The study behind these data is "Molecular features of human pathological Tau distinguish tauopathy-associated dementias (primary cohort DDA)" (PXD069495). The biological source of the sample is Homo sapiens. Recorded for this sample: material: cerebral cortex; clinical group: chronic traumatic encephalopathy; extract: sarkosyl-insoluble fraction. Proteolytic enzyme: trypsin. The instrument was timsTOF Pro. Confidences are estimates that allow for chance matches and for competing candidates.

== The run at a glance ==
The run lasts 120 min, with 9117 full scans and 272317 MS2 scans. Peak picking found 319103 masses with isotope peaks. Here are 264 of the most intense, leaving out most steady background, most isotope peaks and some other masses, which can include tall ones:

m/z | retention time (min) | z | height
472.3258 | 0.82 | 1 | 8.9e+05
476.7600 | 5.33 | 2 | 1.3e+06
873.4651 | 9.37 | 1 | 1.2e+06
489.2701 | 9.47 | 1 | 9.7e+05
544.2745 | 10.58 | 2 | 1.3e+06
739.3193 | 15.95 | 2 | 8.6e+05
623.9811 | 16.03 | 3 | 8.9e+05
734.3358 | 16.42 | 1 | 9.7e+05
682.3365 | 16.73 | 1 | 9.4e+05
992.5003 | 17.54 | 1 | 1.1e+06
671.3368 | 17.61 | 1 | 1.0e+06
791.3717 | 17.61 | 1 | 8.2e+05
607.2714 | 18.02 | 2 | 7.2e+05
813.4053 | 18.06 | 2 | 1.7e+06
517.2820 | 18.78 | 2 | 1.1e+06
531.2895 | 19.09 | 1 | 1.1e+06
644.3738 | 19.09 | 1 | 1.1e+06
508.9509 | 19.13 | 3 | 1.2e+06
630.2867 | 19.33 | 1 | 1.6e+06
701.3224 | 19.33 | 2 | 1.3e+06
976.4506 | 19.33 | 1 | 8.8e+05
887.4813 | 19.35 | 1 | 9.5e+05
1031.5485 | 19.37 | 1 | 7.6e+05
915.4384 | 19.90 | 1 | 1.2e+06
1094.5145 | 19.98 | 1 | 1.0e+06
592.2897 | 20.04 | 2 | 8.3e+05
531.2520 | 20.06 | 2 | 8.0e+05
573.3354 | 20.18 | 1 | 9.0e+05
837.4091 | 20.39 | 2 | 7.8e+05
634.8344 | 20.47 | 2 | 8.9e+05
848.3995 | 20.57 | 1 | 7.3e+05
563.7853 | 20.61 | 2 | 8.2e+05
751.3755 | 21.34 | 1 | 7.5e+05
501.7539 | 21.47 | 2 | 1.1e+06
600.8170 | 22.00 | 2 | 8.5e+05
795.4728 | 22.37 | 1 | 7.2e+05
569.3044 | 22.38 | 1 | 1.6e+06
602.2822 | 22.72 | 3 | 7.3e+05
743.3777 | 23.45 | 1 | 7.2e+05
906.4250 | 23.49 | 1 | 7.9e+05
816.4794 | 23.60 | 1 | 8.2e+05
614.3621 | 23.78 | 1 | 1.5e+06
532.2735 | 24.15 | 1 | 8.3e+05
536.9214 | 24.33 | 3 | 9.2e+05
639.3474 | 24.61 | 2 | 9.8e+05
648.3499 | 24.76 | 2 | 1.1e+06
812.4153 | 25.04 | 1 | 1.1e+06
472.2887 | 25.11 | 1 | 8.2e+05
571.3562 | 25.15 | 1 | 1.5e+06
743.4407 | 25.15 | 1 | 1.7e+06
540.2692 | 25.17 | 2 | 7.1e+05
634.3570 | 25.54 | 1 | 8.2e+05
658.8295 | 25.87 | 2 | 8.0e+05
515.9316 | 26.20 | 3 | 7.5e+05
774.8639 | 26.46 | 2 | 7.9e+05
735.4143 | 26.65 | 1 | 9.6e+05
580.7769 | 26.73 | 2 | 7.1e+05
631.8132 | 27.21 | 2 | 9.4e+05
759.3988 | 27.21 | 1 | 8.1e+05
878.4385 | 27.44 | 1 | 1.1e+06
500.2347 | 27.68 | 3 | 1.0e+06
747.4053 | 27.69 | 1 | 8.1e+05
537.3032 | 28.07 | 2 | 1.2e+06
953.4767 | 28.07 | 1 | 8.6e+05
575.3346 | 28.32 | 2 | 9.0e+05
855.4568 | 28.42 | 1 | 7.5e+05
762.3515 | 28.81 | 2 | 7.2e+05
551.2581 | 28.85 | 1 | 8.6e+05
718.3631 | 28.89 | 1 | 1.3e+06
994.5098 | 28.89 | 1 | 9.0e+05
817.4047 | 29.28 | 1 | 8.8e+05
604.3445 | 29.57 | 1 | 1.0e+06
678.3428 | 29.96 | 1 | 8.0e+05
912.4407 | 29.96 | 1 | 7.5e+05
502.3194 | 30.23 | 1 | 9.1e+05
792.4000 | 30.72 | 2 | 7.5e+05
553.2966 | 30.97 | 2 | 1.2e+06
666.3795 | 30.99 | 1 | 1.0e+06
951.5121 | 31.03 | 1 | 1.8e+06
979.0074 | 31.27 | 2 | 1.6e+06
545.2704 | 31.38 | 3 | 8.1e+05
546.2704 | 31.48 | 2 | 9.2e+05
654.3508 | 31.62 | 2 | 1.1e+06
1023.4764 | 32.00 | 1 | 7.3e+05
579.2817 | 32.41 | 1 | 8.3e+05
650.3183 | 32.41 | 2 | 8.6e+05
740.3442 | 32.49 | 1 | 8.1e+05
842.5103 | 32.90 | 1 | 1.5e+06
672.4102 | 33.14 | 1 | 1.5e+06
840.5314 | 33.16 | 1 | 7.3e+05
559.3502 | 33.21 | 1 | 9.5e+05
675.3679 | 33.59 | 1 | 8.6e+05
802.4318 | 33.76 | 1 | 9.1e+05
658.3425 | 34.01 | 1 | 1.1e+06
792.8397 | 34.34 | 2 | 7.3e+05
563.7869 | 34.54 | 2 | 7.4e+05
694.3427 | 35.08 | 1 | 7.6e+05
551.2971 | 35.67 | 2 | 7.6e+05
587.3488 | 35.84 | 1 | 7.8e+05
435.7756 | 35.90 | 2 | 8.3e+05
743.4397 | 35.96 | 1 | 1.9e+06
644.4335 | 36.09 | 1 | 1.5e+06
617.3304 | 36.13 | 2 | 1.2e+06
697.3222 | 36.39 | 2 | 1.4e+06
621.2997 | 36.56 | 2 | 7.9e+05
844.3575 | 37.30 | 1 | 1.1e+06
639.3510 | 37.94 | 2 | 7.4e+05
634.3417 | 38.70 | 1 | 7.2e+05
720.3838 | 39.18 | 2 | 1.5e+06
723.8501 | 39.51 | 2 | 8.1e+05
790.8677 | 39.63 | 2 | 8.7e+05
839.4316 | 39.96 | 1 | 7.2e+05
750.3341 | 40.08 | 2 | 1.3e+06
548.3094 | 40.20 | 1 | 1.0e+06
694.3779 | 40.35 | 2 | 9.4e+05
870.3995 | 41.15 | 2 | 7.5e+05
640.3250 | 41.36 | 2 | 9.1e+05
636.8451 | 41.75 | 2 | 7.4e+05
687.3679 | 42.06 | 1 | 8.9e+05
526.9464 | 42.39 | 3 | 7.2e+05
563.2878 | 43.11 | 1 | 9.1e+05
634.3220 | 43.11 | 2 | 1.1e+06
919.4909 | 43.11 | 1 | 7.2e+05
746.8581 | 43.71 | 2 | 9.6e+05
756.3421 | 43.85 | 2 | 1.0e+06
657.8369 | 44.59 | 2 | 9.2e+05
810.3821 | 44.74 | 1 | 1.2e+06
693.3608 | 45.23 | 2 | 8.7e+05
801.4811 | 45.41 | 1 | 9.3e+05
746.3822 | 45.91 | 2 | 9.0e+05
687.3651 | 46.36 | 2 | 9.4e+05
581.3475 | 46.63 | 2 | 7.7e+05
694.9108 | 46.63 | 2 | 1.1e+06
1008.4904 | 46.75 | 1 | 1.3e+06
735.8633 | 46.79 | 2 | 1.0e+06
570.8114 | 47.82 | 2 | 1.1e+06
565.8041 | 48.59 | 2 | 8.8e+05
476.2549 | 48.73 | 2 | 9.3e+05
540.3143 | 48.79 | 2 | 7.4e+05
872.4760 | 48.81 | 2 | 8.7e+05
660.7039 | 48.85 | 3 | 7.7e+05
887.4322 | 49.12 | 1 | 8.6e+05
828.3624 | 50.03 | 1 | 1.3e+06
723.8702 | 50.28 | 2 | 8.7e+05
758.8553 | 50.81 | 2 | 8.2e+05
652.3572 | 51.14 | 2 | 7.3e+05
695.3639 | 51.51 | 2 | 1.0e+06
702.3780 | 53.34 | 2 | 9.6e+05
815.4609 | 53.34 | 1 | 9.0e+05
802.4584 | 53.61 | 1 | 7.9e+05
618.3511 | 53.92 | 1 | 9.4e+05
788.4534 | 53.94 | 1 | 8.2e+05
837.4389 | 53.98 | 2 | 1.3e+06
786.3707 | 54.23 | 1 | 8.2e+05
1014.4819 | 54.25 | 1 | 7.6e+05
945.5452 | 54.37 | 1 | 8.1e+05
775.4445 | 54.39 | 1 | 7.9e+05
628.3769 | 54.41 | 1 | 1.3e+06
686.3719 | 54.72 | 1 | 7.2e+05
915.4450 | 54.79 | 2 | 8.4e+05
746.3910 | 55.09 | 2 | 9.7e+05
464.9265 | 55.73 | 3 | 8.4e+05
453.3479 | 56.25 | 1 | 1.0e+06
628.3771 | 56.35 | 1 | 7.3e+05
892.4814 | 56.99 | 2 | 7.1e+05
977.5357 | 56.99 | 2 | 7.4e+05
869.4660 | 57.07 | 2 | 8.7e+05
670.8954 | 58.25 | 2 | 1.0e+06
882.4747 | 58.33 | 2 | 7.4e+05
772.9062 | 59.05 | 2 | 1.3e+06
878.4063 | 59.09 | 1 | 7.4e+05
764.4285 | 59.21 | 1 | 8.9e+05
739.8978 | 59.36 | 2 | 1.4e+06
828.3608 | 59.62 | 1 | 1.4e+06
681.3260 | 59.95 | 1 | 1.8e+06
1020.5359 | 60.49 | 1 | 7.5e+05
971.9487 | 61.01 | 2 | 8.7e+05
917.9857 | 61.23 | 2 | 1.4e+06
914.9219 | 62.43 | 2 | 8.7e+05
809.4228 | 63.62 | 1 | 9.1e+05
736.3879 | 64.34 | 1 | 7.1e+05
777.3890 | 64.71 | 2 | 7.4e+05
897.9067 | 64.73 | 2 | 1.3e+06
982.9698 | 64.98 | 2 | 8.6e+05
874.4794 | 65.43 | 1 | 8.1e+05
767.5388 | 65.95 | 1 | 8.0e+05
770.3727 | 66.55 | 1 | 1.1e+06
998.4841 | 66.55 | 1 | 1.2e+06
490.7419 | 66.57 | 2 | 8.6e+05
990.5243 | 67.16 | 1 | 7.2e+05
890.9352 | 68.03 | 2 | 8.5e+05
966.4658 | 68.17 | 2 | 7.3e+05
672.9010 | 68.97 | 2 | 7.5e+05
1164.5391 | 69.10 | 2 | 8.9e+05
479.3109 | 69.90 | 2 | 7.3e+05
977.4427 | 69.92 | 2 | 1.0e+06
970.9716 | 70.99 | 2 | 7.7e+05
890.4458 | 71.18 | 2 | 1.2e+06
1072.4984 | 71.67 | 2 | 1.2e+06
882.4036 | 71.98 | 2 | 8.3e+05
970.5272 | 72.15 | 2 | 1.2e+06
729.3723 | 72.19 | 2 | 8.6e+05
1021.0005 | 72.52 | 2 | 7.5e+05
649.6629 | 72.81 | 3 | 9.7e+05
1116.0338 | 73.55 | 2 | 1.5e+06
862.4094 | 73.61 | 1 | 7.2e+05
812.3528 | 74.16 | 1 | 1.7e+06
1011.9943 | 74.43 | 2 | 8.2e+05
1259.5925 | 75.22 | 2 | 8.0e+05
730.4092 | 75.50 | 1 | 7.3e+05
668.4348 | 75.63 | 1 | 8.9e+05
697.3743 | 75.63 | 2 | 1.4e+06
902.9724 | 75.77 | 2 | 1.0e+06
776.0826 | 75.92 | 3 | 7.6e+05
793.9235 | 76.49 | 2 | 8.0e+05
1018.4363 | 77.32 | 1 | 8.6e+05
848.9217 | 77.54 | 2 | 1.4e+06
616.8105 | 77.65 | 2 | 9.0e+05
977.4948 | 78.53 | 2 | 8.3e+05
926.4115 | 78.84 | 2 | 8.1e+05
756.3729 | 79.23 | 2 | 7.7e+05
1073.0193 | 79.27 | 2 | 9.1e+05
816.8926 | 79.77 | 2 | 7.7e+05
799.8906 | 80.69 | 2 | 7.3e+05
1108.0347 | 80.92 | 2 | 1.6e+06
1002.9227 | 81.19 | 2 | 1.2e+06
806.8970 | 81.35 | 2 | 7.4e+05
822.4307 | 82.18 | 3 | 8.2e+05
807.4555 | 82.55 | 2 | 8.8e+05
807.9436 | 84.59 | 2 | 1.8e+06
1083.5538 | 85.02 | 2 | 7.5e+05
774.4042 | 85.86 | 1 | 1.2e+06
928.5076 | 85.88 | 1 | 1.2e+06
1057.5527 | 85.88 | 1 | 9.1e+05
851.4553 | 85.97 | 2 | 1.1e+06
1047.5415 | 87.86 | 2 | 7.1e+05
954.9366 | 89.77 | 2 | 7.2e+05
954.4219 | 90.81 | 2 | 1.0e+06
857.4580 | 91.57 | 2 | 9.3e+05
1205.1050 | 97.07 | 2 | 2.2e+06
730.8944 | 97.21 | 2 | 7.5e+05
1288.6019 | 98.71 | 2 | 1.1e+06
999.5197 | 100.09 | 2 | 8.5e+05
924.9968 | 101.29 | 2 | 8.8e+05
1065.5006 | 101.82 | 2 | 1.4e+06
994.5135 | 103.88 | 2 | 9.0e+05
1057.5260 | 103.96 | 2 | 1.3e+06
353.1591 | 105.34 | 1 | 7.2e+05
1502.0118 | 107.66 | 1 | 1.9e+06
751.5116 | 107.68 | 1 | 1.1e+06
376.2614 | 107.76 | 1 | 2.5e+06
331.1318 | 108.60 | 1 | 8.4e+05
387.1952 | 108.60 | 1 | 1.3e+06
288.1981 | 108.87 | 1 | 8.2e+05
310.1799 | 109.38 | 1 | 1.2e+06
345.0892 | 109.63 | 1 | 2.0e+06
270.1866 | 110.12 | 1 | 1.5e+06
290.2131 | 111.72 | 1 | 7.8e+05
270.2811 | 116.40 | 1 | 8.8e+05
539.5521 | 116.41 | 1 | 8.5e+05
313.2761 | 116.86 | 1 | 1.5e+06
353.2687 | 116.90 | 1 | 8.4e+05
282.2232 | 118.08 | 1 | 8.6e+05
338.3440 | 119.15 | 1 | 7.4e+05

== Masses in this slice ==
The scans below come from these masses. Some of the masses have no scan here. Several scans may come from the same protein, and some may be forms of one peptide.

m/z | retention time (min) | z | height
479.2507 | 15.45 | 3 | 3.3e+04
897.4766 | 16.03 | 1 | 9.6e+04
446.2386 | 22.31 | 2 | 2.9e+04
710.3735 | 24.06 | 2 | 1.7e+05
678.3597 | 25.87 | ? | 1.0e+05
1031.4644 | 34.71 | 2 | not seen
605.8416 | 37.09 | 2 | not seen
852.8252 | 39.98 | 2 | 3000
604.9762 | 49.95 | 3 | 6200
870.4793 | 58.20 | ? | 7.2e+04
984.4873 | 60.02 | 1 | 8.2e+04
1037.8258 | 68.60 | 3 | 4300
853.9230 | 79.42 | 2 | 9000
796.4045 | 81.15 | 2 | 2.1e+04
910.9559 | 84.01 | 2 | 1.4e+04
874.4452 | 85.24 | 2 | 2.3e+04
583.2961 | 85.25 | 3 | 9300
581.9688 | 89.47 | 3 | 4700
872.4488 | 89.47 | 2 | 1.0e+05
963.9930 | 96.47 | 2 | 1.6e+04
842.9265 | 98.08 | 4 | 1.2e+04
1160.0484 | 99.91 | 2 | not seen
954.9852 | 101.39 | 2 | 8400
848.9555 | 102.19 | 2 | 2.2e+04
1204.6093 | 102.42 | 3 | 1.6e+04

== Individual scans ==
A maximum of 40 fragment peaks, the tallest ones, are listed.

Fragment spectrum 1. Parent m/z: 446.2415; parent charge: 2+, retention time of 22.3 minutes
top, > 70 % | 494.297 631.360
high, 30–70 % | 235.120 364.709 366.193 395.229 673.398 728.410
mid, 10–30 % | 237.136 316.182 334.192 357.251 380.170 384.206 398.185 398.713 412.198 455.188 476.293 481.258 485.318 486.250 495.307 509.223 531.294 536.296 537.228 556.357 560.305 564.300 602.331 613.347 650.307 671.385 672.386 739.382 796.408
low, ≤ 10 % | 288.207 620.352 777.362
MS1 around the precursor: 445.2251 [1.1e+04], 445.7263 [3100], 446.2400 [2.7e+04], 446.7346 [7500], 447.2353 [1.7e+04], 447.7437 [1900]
ID: YPHVFTK
Confidence in the match: 95%
Other candidates: n/a
Identified fragments:
ion	m/z
y5	631.360
y4	494.297
y6	728.410
y3	395.229
y6++	364.709
internal PH	235.120
b3	398.185
y5++	316.182
internal PHVF	481.258
y5-H2O	613.347
b3-H2O	380.170
internal HVF	384.206
internal HV	237.136
y4-H2O	476.293

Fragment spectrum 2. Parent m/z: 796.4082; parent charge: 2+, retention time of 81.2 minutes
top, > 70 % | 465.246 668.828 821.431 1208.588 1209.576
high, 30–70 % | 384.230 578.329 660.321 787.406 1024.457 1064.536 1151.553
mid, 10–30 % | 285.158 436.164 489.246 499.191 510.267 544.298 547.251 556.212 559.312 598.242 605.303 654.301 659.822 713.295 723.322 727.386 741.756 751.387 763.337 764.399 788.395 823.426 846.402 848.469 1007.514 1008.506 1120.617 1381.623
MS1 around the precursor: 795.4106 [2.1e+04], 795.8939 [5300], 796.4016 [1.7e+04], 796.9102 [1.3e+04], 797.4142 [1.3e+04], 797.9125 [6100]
ID: VGVQGSGWGWLGFNK
Confidence in the match: 99%
Other candidates: n/a
Identified fragments:
ion	m/z
y7	821.431
y11	1208.588
y4	465.246
y12++	668.828
y5	578.329
y9	1064.536
y12-NH3++	660.321
b4	384.230
y10	1151.553
parent-H2O++	787.406
internal GVQ	285.158
y8	1007.514
y12-H2O++	659.822
b6-H2O	510.267
y6	764.399

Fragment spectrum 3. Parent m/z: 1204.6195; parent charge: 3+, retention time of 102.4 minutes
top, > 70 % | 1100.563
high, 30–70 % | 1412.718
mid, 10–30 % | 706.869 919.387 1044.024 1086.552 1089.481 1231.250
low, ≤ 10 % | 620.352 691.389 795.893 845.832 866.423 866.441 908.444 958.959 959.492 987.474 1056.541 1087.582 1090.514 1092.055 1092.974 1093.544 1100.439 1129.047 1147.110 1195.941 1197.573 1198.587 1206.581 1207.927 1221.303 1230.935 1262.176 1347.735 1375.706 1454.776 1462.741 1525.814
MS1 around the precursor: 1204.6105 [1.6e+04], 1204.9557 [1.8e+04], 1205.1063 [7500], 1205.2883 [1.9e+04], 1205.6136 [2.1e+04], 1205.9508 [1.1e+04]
ID: GHLQIAAC(+71.04)PNQDPLQGTTGLIPLLGIDVWEHAY
Confidence in the match: 90%
Other candidates: n/a
Identified fragments:
ion	m/z
b21++	1100.563
y12	1412.718
b20++	1044.024
y12++	706.869
y9	1089.481
y7	919.387
b6	620.352
y21++	1147.110
b7	691.389
b18++	958.959
b24++	1262.176
y13	1525.814
b21-NH3++	1092.055
b17++	908.444
b19++	987.474

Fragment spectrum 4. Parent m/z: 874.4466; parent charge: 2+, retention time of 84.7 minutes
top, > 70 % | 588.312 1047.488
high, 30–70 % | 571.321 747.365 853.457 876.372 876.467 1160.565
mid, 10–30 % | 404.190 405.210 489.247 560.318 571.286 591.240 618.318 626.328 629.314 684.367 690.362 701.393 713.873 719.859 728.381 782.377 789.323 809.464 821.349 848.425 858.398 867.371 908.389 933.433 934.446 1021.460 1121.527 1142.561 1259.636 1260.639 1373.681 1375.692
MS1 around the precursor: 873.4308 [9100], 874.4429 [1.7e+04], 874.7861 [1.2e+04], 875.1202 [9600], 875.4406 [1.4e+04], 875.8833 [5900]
ID: AIW(+3.99)NVINWENVTER
Confidence in the match: 90%
Other candidates: n/a
Identified fragments:
ion	m/z
y8	1047.488
b5	588.312
y9	1160.565
y6	747.365
b5-NH3	571.286
b6	701.393
b4	489.247
y10 13C	1260.639
y12++	782.377
a5	560.318
internal W(+3.99)NV	404.190
y10	1259.636
y11	1373.681
y9-H2O	1142.561
y5	618.318
y3	405.210
y7	933.433
b6-NH3	684.367

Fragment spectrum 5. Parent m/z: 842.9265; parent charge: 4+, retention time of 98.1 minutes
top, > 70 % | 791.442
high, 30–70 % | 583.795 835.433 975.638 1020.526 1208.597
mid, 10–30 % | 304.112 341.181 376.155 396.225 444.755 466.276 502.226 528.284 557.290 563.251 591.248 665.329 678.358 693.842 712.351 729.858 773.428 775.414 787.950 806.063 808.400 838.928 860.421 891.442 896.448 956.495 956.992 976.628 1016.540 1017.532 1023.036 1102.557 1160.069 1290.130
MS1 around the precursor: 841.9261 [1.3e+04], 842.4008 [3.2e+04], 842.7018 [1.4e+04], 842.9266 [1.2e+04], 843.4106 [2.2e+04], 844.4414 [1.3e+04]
ID: KHSLPDLPYDYGALEPHINAQIM(+15.99)QLHHSK
Confidence in the match: 85%
Other candidates: n/a
Identified fragments:
ion	m/z
b7	791.442
y18++	1020.526
b10++	583.795
y14++	835.433
y16++ 13C	956.992
b7++	396.225
b6	678.358
b12++	693.842
b4	466.276
y16++	956.495
y15-NH3++	891.442
b8++	444.755
y7	896.448
b7-H2O	773.428
y14+++	557.290
b11++	665.329

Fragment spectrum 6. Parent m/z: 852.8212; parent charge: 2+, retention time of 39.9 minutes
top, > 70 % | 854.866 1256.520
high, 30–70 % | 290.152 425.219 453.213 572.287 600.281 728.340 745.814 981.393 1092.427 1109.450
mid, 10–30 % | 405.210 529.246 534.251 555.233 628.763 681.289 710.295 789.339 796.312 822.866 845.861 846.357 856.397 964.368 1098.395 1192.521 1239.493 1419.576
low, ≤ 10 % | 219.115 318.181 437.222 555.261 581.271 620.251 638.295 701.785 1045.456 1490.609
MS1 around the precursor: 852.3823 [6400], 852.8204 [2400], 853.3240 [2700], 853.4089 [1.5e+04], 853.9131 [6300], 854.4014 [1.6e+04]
ID: C(+71.04)DGFLDC(+71.04)SDESDEK
Confidence in the match: 60%
Other candidates: n/a
Identified fragments:
ion	m/z
b9	1098.395

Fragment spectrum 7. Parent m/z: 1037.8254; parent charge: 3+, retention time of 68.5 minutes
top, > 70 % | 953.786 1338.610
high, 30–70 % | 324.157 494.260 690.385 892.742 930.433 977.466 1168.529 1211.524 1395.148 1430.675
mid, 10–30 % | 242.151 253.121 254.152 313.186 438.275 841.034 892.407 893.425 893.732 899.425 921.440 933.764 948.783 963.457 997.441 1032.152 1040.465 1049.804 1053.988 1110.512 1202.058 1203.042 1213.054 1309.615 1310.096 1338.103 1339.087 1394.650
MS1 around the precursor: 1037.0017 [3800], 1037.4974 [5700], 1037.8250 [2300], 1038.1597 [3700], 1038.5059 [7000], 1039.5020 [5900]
ID: ESGYM(+15.99)HIQC(+71.04)TKPDTVGSALNDSPVGLAAY
Confidence in the match: 55%
Other candidates: n/a
Identified fragments:
ion	m/z
y7	690.385
b26++ 13C	1395.148
y3	324.157
y5	494.260
b22++	1211.524
b25++	1338.103
b26++	1394.650
b22-NH3++	1203.042
parent-NH3+++	1032.152
internal PVG	254.152
internal PVGLA	438.275
b24++	1309.615
internal GLAA	313.186
internal GLA	242.151
y2	253.121
b20++	1110.512

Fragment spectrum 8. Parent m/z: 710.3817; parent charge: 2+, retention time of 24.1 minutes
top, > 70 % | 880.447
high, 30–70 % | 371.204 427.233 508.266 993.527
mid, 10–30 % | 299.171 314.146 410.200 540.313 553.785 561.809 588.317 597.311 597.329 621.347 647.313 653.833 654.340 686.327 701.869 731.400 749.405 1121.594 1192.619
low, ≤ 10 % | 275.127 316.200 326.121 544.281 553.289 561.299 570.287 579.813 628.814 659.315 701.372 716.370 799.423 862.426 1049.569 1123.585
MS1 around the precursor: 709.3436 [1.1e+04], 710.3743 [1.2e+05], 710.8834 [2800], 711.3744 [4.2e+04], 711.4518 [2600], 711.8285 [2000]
ID: INAQIMQLHHSK
Confidence in the match: 99%
Other candidates: n/a
Identified fragments:
ion	m/z
y7	880.447
y8	993.527
y4	508.266
y3	371.204
b4	427.233
b6-NH3	654.340
y6	749.405
y5	621.347
parent-NH3++	701.869
b3	299.171
y10	1192.619
b5	540.313
y11++	653.833
y6-H2O	731.400
y9	1121.594
internal NAQ	314.146
b4-NH3	410.200
b7	799.423
b11-NH3++	628.814
parent-H2O++	701.372
y7-H2O	862.426
b9	1049.569
internal HH	275.127
y9++	561.299

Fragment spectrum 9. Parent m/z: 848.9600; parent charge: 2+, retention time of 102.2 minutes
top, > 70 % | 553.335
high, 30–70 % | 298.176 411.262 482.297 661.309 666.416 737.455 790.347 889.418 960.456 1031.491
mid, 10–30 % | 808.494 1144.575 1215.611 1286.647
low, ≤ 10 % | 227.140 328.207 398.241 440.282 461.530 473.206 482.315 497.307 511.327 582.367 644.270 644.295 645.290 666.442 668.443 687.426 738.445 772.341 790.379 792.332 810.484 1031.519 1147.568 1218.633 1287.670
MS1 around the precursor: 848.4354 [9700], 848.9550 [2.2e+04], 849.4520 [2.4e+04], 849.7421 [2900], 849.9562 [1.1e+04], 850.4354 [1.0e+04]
ID: (+42.01)-ALALAALAAVEPAC(+71.04)GSR
Confidence in the match: 99%
Other candidates: n/a
Identified fragments:
ion	m/z
b6	553.335
y9	960.456
b5	482.297
b4	411.262
y6	661.309
y10	1031.491
y8	889.418
y7	790.347
b7	666.416
b8	737.455
b3	298.176
y11	1144.575
y12	1215.611
y13	1286.647
b9	808.494
y7-H2O	772.341
b2	227.140

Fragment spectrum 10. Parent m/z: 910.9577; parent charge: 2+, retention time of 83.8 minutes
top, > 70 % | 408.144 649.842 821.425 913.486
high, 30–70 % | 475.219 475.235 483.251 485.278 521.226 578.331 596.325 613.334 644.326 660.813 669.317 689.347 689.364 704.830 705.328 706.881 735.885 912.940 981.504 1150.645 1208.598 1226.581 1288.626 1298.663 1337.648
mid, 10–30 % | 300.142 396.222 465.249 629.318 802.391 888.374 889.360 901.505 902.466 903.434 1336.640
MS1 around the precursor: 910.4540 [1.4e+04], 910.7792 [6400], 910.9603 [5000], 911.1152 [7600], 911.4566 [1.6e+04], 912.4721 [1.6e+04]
Against scan 2, this peptide measures about 229.10 Da heavier. Recurring here: that scan's y4, y5, y7 and y11. Shifted by that mass: that scan's b4 to 613.334 (b7 here).
ID: AASVGVQGSGWGWLGFNK
Confidence in the match: 80%
Other candidates: n/a
Identified fragments:
ion	m/z
y7	821.425
y11	1208.598
b6	485.278
y5	578.331
b7	613.334
b13-NH3	1226.581
y12 13C	1337.648
parent-NH3++	902.466
y4	465.249
y12	1336.640

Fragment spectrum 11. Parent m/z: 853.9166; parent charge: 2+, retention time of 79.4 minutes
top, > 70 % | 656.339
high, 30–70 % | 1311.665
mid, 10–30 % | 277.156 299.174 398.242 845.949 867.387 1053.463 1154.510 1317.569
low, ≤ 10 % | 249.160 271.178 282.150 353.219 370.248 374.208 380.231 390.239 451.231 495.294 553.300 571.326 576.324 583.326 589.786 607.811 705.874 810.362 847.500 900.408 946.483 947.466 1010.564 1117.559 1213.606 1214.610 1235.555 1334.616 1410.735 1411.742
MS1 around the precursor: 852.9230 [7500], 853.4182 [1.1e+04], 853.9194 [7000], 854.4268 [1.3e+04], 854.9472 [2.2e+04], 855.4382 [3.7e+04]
ID: YLIYTWGTEEFER
Confidence in the match: 99%
Other candidates: n/a
Identified fragments:
ion	m/z
y7	867.387
y10	1317.569
y9	1154.510
y8	1053.463
b2	277.156
a2	249.160
y6	810.362
b3	390.239
y3	451.231
b4	553.300

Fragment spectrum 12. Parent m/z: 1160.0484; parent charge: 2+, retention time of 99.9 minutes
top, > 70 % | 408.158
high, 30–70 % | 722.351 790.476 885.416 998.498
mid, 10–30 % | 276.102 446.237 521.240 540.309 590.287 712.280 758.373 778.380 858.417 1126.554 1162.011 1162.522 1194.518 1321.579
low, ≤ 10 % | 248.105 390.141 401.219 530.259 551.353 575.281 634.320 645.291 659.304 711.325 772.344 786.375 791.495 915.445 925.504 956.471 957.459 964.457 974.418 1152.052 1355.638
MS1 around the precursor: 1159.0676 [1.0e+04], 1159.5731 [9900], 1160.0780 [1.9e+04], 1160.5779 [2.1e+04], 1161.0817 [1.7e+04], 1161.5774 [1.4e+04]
ID: LGFQEFYIQGGDWGSLIC(+71.04)TN
Confidence in the match: 99%
Other candidates: n/a
Identified fragments:
ion	m/z
y3	408.158
b6	722.351
b7	885.416
b8	998.498
y4	521.240
b9	1126.554
y12	1321.579
internal C(+71.04)T	276.102
y7	778.380
b4	446.237
y8	964.457
y5	634.320
internal LIC(+71.04)	401.219
y3-H2O	390.141
b12	1355.638
b5	575.281
internal C(+71.04)T-CO	248.105

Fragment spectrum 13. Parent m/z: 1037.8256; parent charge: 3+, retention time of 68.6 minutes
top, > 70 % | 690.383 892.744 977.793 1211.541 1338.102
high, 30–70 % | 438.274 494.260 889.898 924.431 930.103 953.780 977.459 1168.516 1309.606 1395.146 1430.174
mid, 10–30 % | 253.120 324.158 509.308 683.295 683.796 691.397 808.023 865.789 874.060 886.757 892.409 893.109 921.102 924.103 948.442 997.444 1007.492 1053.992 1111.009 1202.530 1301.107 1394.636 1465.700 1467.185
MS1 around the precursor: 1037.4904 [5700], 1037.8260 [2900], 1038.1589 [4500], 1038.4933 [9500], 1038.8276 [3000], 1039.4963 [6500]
ID: ESGYM(+15.99)HIQC(+71.04)TKPDTVGSALNDSPVGLAAY
Confidence in the match: 85%
Other candidates: n/a
Identified fragments:
ion	m/z
y7	690.383
b25++	1338.102
b22++	1211.541
b27++	1430.174
y5	494.260
internal PVGLA	438.274
b24++	1309.606
internal PVGLAA	509.308
b22-H2O++	1202.530
b11++ 13C	683.796
y3	324.158
b11++	683.295
b26++	1394.636
b28++	1465.700
y2	253.120
b24-NH3++	1301.107

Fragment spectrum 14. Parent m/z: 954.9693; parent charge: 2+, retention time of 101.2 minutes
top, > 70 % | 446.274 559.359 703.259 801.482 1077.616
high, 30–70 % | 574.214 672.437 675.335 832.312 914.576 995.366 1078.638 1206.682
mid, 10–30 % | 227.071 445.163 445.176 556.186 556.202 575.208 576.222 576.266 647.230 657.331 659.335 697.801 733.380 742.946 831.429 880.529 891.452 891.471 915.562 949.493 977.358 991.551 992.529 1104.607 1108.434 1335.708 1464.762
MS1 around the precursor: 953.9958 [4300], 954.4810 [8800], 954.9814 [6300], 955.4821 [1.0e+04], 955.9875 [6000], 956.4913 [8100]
ID: (-18.01)-EFEGEEEYLEILGITR
Confidence in the match: 75%
Other candidates: n/a
Identified fragments:
ion	m/z
y7	801.482
y5	559.359
b6	703.259
y9	1077.616
y4	446.274
b8	995.366
y6	672.437
y10	1206.682
b5	574.214
y8	914.576
b7	832.312
y11	1335.708
b8-H2O	977.358
b4	445.176
y12	1464.762
b5-H2O	556.202
b9	1108.434

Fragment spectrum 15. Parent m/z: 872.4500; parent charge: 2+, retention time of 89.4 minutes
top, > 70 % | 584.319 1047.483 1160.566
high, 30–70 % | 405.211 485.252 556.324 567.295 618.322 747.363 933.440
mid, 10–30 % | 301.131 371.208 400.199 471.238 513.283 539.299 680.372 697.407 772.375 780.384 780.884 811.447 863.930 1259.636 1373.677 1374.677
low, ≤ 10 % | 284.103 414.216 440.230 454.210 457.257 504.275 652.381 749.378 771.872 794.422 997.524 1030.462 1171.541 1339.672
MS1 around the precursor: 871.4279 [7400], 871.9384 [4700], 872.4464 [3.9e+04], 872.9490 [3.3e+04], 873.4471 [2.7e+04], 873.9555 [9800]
Compared with scan 4, the neutral mass is about 3.99 Da lighter. Shared peaks include scan 4's y3, y5, y6, y7, y8, y9, y10 and y11. Moved by the same mass, divided by the ion's charge: that scan's b4 to 485.252, b5 to 584.319, b6 to 697.407, y12++ to 780.384.
ID: AIWNVINWENVTER
Confidence in the match: 99%
Other candidates: n/a
Identified fragments:
ion	m/z
b5	584.319
y8	1047.483
y9	1160.566
b4	485.252
y7	933.440
y6	747.363
y5	618.322
a5	556.324
y3	405.211
b5-NH3	567.295
parent-NH3++	863.930
internal WN	301.131
b6	697.407
y12++ 13C	780.884
y10	1259.636
internal WNV	400.199
y12++	780.384
y11 13C	1374.677
y11	1373.677
b3	371.208
internal IWNV	513.283
y12-NH3++ 13C	772.375
b6-NH3	680.372
b7	811.447
b8	997.524
y12-NH3++	771.872
y8-NH3	1030.462
b7-NH3	794.422
y4	504.275
a4	457.257
b11	1339.672
internal IWN	414.216

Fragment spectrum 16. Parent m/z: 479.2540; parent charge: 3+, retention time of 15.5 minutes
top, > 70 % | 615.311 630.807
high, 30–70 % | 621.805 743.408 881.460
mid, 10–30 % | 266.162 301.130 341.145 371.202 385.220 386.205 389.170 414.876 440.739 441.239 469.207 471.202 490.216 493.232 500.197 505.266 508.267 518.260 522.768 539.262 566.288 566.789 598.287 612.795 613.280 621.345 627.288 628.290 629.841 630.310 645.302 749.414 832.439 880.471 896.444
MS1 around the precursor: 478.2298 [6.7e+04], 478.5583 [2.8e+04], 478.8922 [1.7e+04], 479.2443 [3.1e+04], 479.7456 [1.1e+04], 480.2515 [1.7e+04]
Compared with scan 8, this peptide measures about 15.99 Da heavier. Recurring here: scan 8's y3, y4, y5 and y6. Shifted by that mass: scan 8's y7 to 896.444.
ID: INAQIM(+15.99)QLHHSK
Confidence in the match: 90%
Other candidates: n/a
Identified fragments:
ion	m/z
y7	896.444
y4	508.267
y5	621.345
y3	371.202
y7-CH4SO	832.439
y8++	505.266
y6	749.414

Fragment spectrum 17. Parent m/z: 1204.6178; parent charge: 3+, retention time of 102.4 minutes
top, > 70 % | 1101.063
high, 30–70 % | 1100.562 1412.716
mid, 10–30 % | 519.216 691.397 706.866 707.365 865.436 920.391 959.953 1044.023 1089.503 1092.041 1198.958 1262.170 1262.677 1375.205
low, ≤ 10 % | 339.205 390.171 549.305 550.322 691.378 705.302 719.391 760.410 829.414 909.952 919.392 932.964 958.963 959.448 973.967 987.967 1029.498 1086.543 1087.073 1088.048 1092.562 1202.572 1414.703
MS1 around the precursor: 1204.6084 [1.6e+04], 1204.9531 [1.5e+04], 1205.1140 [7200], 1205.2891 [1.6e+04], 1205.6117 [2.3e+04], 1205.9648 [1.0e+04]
Same precursor as scan 3 and at about the same time. Recurring here: scan 3's b18++, b20++, b21++, b24++, y7, y9, y12 and y12++.
ID: GHLQIAAC(+71.04)PNQDPLQGTTGLIPLLGIDVWEHAY
Confidence in the match: 90%
Other candidates: n/a
Identified fragments:
ion	m/z
b21++ 13C	1101.063
b21++	1100.562
y12	1412.716
b20++	1044.023
y9	1089.503
b8	865.436
y12++ 13C	707.365
y12++	706.866
b24++ 13C	1262.677
b24++	1262.170
b7	691.397
b21-NH3++	1092.041
parent-NH3+++	1198.958
y4	519.216
y10	1202.572
y7	919.392
b18++	958.963
y3	390.171
b5	549.305
y5	705.302
b15++	829.414

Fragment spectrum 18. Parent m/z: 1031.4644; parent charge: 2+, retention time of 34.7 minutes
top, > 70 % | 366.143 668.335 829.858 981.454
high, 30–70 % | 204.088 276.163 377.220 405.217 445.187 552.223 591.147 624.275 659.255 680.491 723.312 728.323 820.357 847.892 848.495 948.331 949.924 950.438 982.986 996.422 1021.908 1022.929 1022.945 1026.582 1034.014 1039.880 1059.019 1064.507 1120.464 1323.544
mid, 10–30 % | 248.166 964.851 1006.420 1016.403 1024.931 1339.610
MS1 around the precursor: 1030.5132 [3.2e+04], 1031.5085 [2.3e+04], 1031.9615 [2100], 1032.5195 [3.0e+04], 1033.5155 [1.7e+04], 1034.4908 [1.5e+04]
ID: FSGISGC(+71.04)SDGVSQEGSASSTK
Confidence in the match: 60%
Other candidates: n/a
Identified fragments:
ion	m/z
y10	981.454
parent-NH3++	1022.945
b4	405.217
a4	377.220
b7	723.312
y17-H2O++	820.357
y14	1339.610

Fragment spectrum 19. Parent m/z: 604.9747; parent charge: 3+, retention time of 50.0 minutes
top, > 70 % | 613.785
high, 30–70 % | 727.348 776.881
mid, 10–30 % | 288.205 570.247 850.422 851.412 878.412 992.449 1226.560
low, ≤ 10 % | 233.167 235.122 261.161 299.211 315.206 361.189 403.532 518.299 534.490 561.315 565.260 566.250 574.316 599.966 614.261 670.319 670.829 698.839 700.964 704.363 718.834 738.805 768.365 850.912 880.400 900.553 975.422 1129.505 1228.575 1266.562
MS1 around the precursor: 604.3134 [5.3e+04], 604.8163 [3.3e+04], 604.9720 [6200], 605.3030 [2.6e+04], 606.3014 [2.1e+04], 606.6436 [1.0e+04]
ID: IFVGGIPHNC(+71.04)GETELR
Confidence in the match: 99%
Other candidates: n/a
Identified fragments:
ion	m/z
y10++	613.785
y13++	727.348
y14++	776.881
y10	1226.560
y8	992.449
y15++	850.422
y7	878.412
y2	288.205
a2	233.167
y9++	565.260
b13++	698.839
b2	261.161
y6	704.363
internal FVGG	361.189
y4	518.299
y9	1129.505
y13-NH3++	718.834
internal PH	235.122
y11++	670.319
y14-NH3++	768.365
y8-NH3	975.422

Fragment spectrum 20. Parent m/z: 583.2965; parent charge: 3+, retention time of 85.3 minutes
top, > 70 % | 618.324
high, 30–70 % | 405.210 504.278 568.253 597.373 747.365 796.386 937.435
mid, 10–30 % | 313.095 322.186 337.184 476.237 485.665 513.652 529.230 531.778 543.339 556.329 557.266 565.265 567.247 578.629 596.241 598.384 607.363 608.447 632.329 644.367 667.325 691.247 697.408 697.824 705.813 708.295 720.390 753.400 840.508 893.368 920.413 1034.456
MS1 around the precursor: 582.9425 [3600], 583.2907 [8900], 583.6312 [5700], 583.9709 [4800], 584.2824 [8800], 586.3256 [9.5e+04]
The same neutral mass as scan 4, in a different charge state. A modification may sit on another residue here, which would move the fragments between the two sites. The peaks in common include scan 4's y3, y5 and y6.
ID: AIWNVINW(+3.99)ENVTER
Confidence in the match: 90%
Other candidates: n/a
Identified fragments:
ion	m/z
y5	618.324
y3	405.210
y6	747.365
y7	937.435
y4	504.278
y7-NH3	920.413
b6	697.408
y8-NH3	1034.456
y10++	632.329

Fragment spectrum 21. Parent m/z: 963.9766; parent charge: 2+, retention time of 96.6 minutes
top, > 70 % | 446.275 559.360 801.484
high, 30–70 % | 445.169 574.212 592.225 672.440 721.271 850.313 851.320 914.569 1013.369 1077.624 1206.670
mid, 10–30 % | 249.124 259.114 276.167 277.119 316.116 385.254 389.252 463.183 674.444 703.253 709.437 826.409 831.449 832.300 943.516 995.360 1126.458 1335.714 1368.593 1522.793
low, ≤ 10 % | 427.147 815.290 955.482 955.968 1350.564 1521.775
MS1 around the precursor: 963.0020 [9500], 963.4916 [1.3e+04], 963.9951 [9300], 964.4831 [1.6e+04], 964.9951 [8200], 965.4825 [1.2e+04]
ID: EFEGEEEYLEILGITR
Confidence in the match: 99%
Other candidates: n/a
Identified fragments:
ion	m/z
y4	446.275
y7	801.484
y5	559.360
y8	914.569
y9	1077.624
b5	592.225
y6	672.440
y10	1206.670
b6	721.271
b8	1013.369
b4-H2O	445.169
b7 13C	851.320
b7	850.313
b5-H2O	574.212
y11	1335.714
b7-H2O	832.300
internal EGE	316.116
b6-H2O	703.253
b9	1126.458
b4	463.183
y2	276.167
b8-H2O	995.360
b2	277.119
y3	389.252
a2	249.124
b11	1368.593
b11-H2O	1350.564
y13	1521.775

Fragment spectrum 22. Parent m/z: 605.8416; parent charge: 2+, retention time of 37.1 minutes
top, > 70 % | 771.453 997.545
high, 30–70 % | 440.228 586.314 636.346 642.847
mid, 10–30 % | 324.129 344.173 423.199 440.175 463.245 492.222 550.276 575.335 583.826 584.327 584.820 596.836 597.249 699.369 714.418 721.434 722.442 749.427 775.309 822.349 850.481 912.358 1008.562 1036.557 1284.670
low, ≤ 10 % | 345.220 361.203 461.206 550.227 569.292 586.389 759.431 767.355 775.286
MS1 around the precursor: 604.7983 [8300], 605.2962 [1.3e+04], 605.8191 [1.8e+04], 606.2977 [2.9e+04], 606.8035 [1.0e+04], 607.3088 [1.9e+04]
ID: GRPEPVITWR
Confidence in the match: 99%
Other candidates: n/a
Identified fragments:
ion	m/z
y6	771.453
y8	997.545
b4	440.228
b6	636.346
b9	1036.557
y4	575.335
b7	749.427
b4-NH3	423.199
b8	850.481
y2-NH3	344.173
a7	721.434
parent-H2O++	596.836
a9	1008.562
y2	361.203

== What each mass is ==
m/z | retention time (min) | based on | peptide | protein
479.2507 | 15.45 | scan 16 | INAQIM(+15.99)QLHHSK | SOD2
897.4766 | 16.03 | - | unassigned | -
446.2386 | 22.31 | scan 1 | YPHVFTK | UQCRQ
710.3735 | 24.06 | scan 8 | INAQIMQLHHSK | SOD2
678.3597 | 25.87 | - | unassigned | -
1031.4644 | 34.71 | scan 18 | FSGISGC(+71.04)SDGVSQEGSASSTK (uncertain) | RICTOR, if the peptide is right
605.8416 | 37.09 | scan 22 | GRPEPVITWR | LSAMP
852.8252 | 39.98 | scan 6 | C(+71.04)DGFLDC(+71.04)SDESDEK (uncertain) | SORL1, if the peptide is right
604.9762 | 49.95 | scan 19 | IFVGGIPHNC(+71.04)GETELR | DAZAP1
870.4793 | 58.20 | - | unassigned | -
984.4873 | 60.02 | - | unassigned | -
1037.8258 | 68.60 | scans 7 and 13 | ESGYM(+15.99)HIQC(+71.04)TKPDTVGSALNDSPVGLAAY | EPHX1
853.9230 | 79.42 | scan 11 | YLIYTWGTEEFER | UQCRQ
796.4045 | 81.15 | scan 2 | VGVQGSGWGWLGFNK | SOD2
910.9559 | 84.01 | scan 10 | AASVGVQGSGWGWLGFNK (uncertain) | SOD2, if the peptide is right
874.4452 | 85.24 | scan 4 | AIW(+3.99)NVINWENVTER | SOD2
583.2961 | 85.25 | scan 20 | AIWNVINW(+3.99)ENVTER | SOD2
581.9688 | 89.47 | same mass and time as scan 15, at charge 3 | AIWNVINWENVTER | SOD2
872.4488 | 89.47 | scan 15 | AIWNVINWENVTER | SOD2
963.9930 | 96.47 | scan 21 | EFEGEEEYLEILGITR | LSAMP
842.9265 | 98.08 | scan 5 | KHSLPDLPYDYGALEPHINAQIM(+15.99)QLHHSK | SOD2
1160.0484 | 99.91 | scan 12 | LGFQEFYIQGGDWGSLIC(+71.04)TN | EPHX1
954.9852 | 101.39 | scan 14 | (-18.01)-EFEGEEEYLEILGITR (uncertain) | LSAMP, if the peptide is right
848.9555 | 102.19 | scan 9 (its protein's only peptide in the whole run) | (+42.01)-ALALAALAAVEPAC(+71.04)GSR | NDFIP1 (rests on one peptide)
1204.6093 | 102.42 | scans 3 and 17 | GHLQIAAC(+71.04)PNQDPLQGTTGLIPLLGIDVWEHAY | SOD2

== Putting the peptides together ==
- Scans 1 and 11: 2 peptides of Cytochrome b-c1 complex subunit 8 (UQCRQ, O14949). These scans cover residues 27-33 and 57-69 of its 82 residues.
- Scans 2, 3, 4, 5, 8, 15, 16, 17 and 20: 5 peptides of Superoxide dismutase [Mn], mitochondrial (SOD2, P04179). These scans cover residues 25-53, 140-154, 157-189 and 203-216 of its 222 residues. Scan 10 may belong here too.
- Scans 12 and 13: 2 peptides of Epoxide hydrolase 1 (EPHX1, P07099). These scans cover residues 215-234 and 296-324 of its 455 residues. Scan 7 may belong here too.
- Scans 21 and 22: 2 peptides of Limbic system-associated membrane protein (LSAMP, Q13449). These scans cover residues 157-166 and 174-189 of its 338 residues. Scan 14 may belong here too.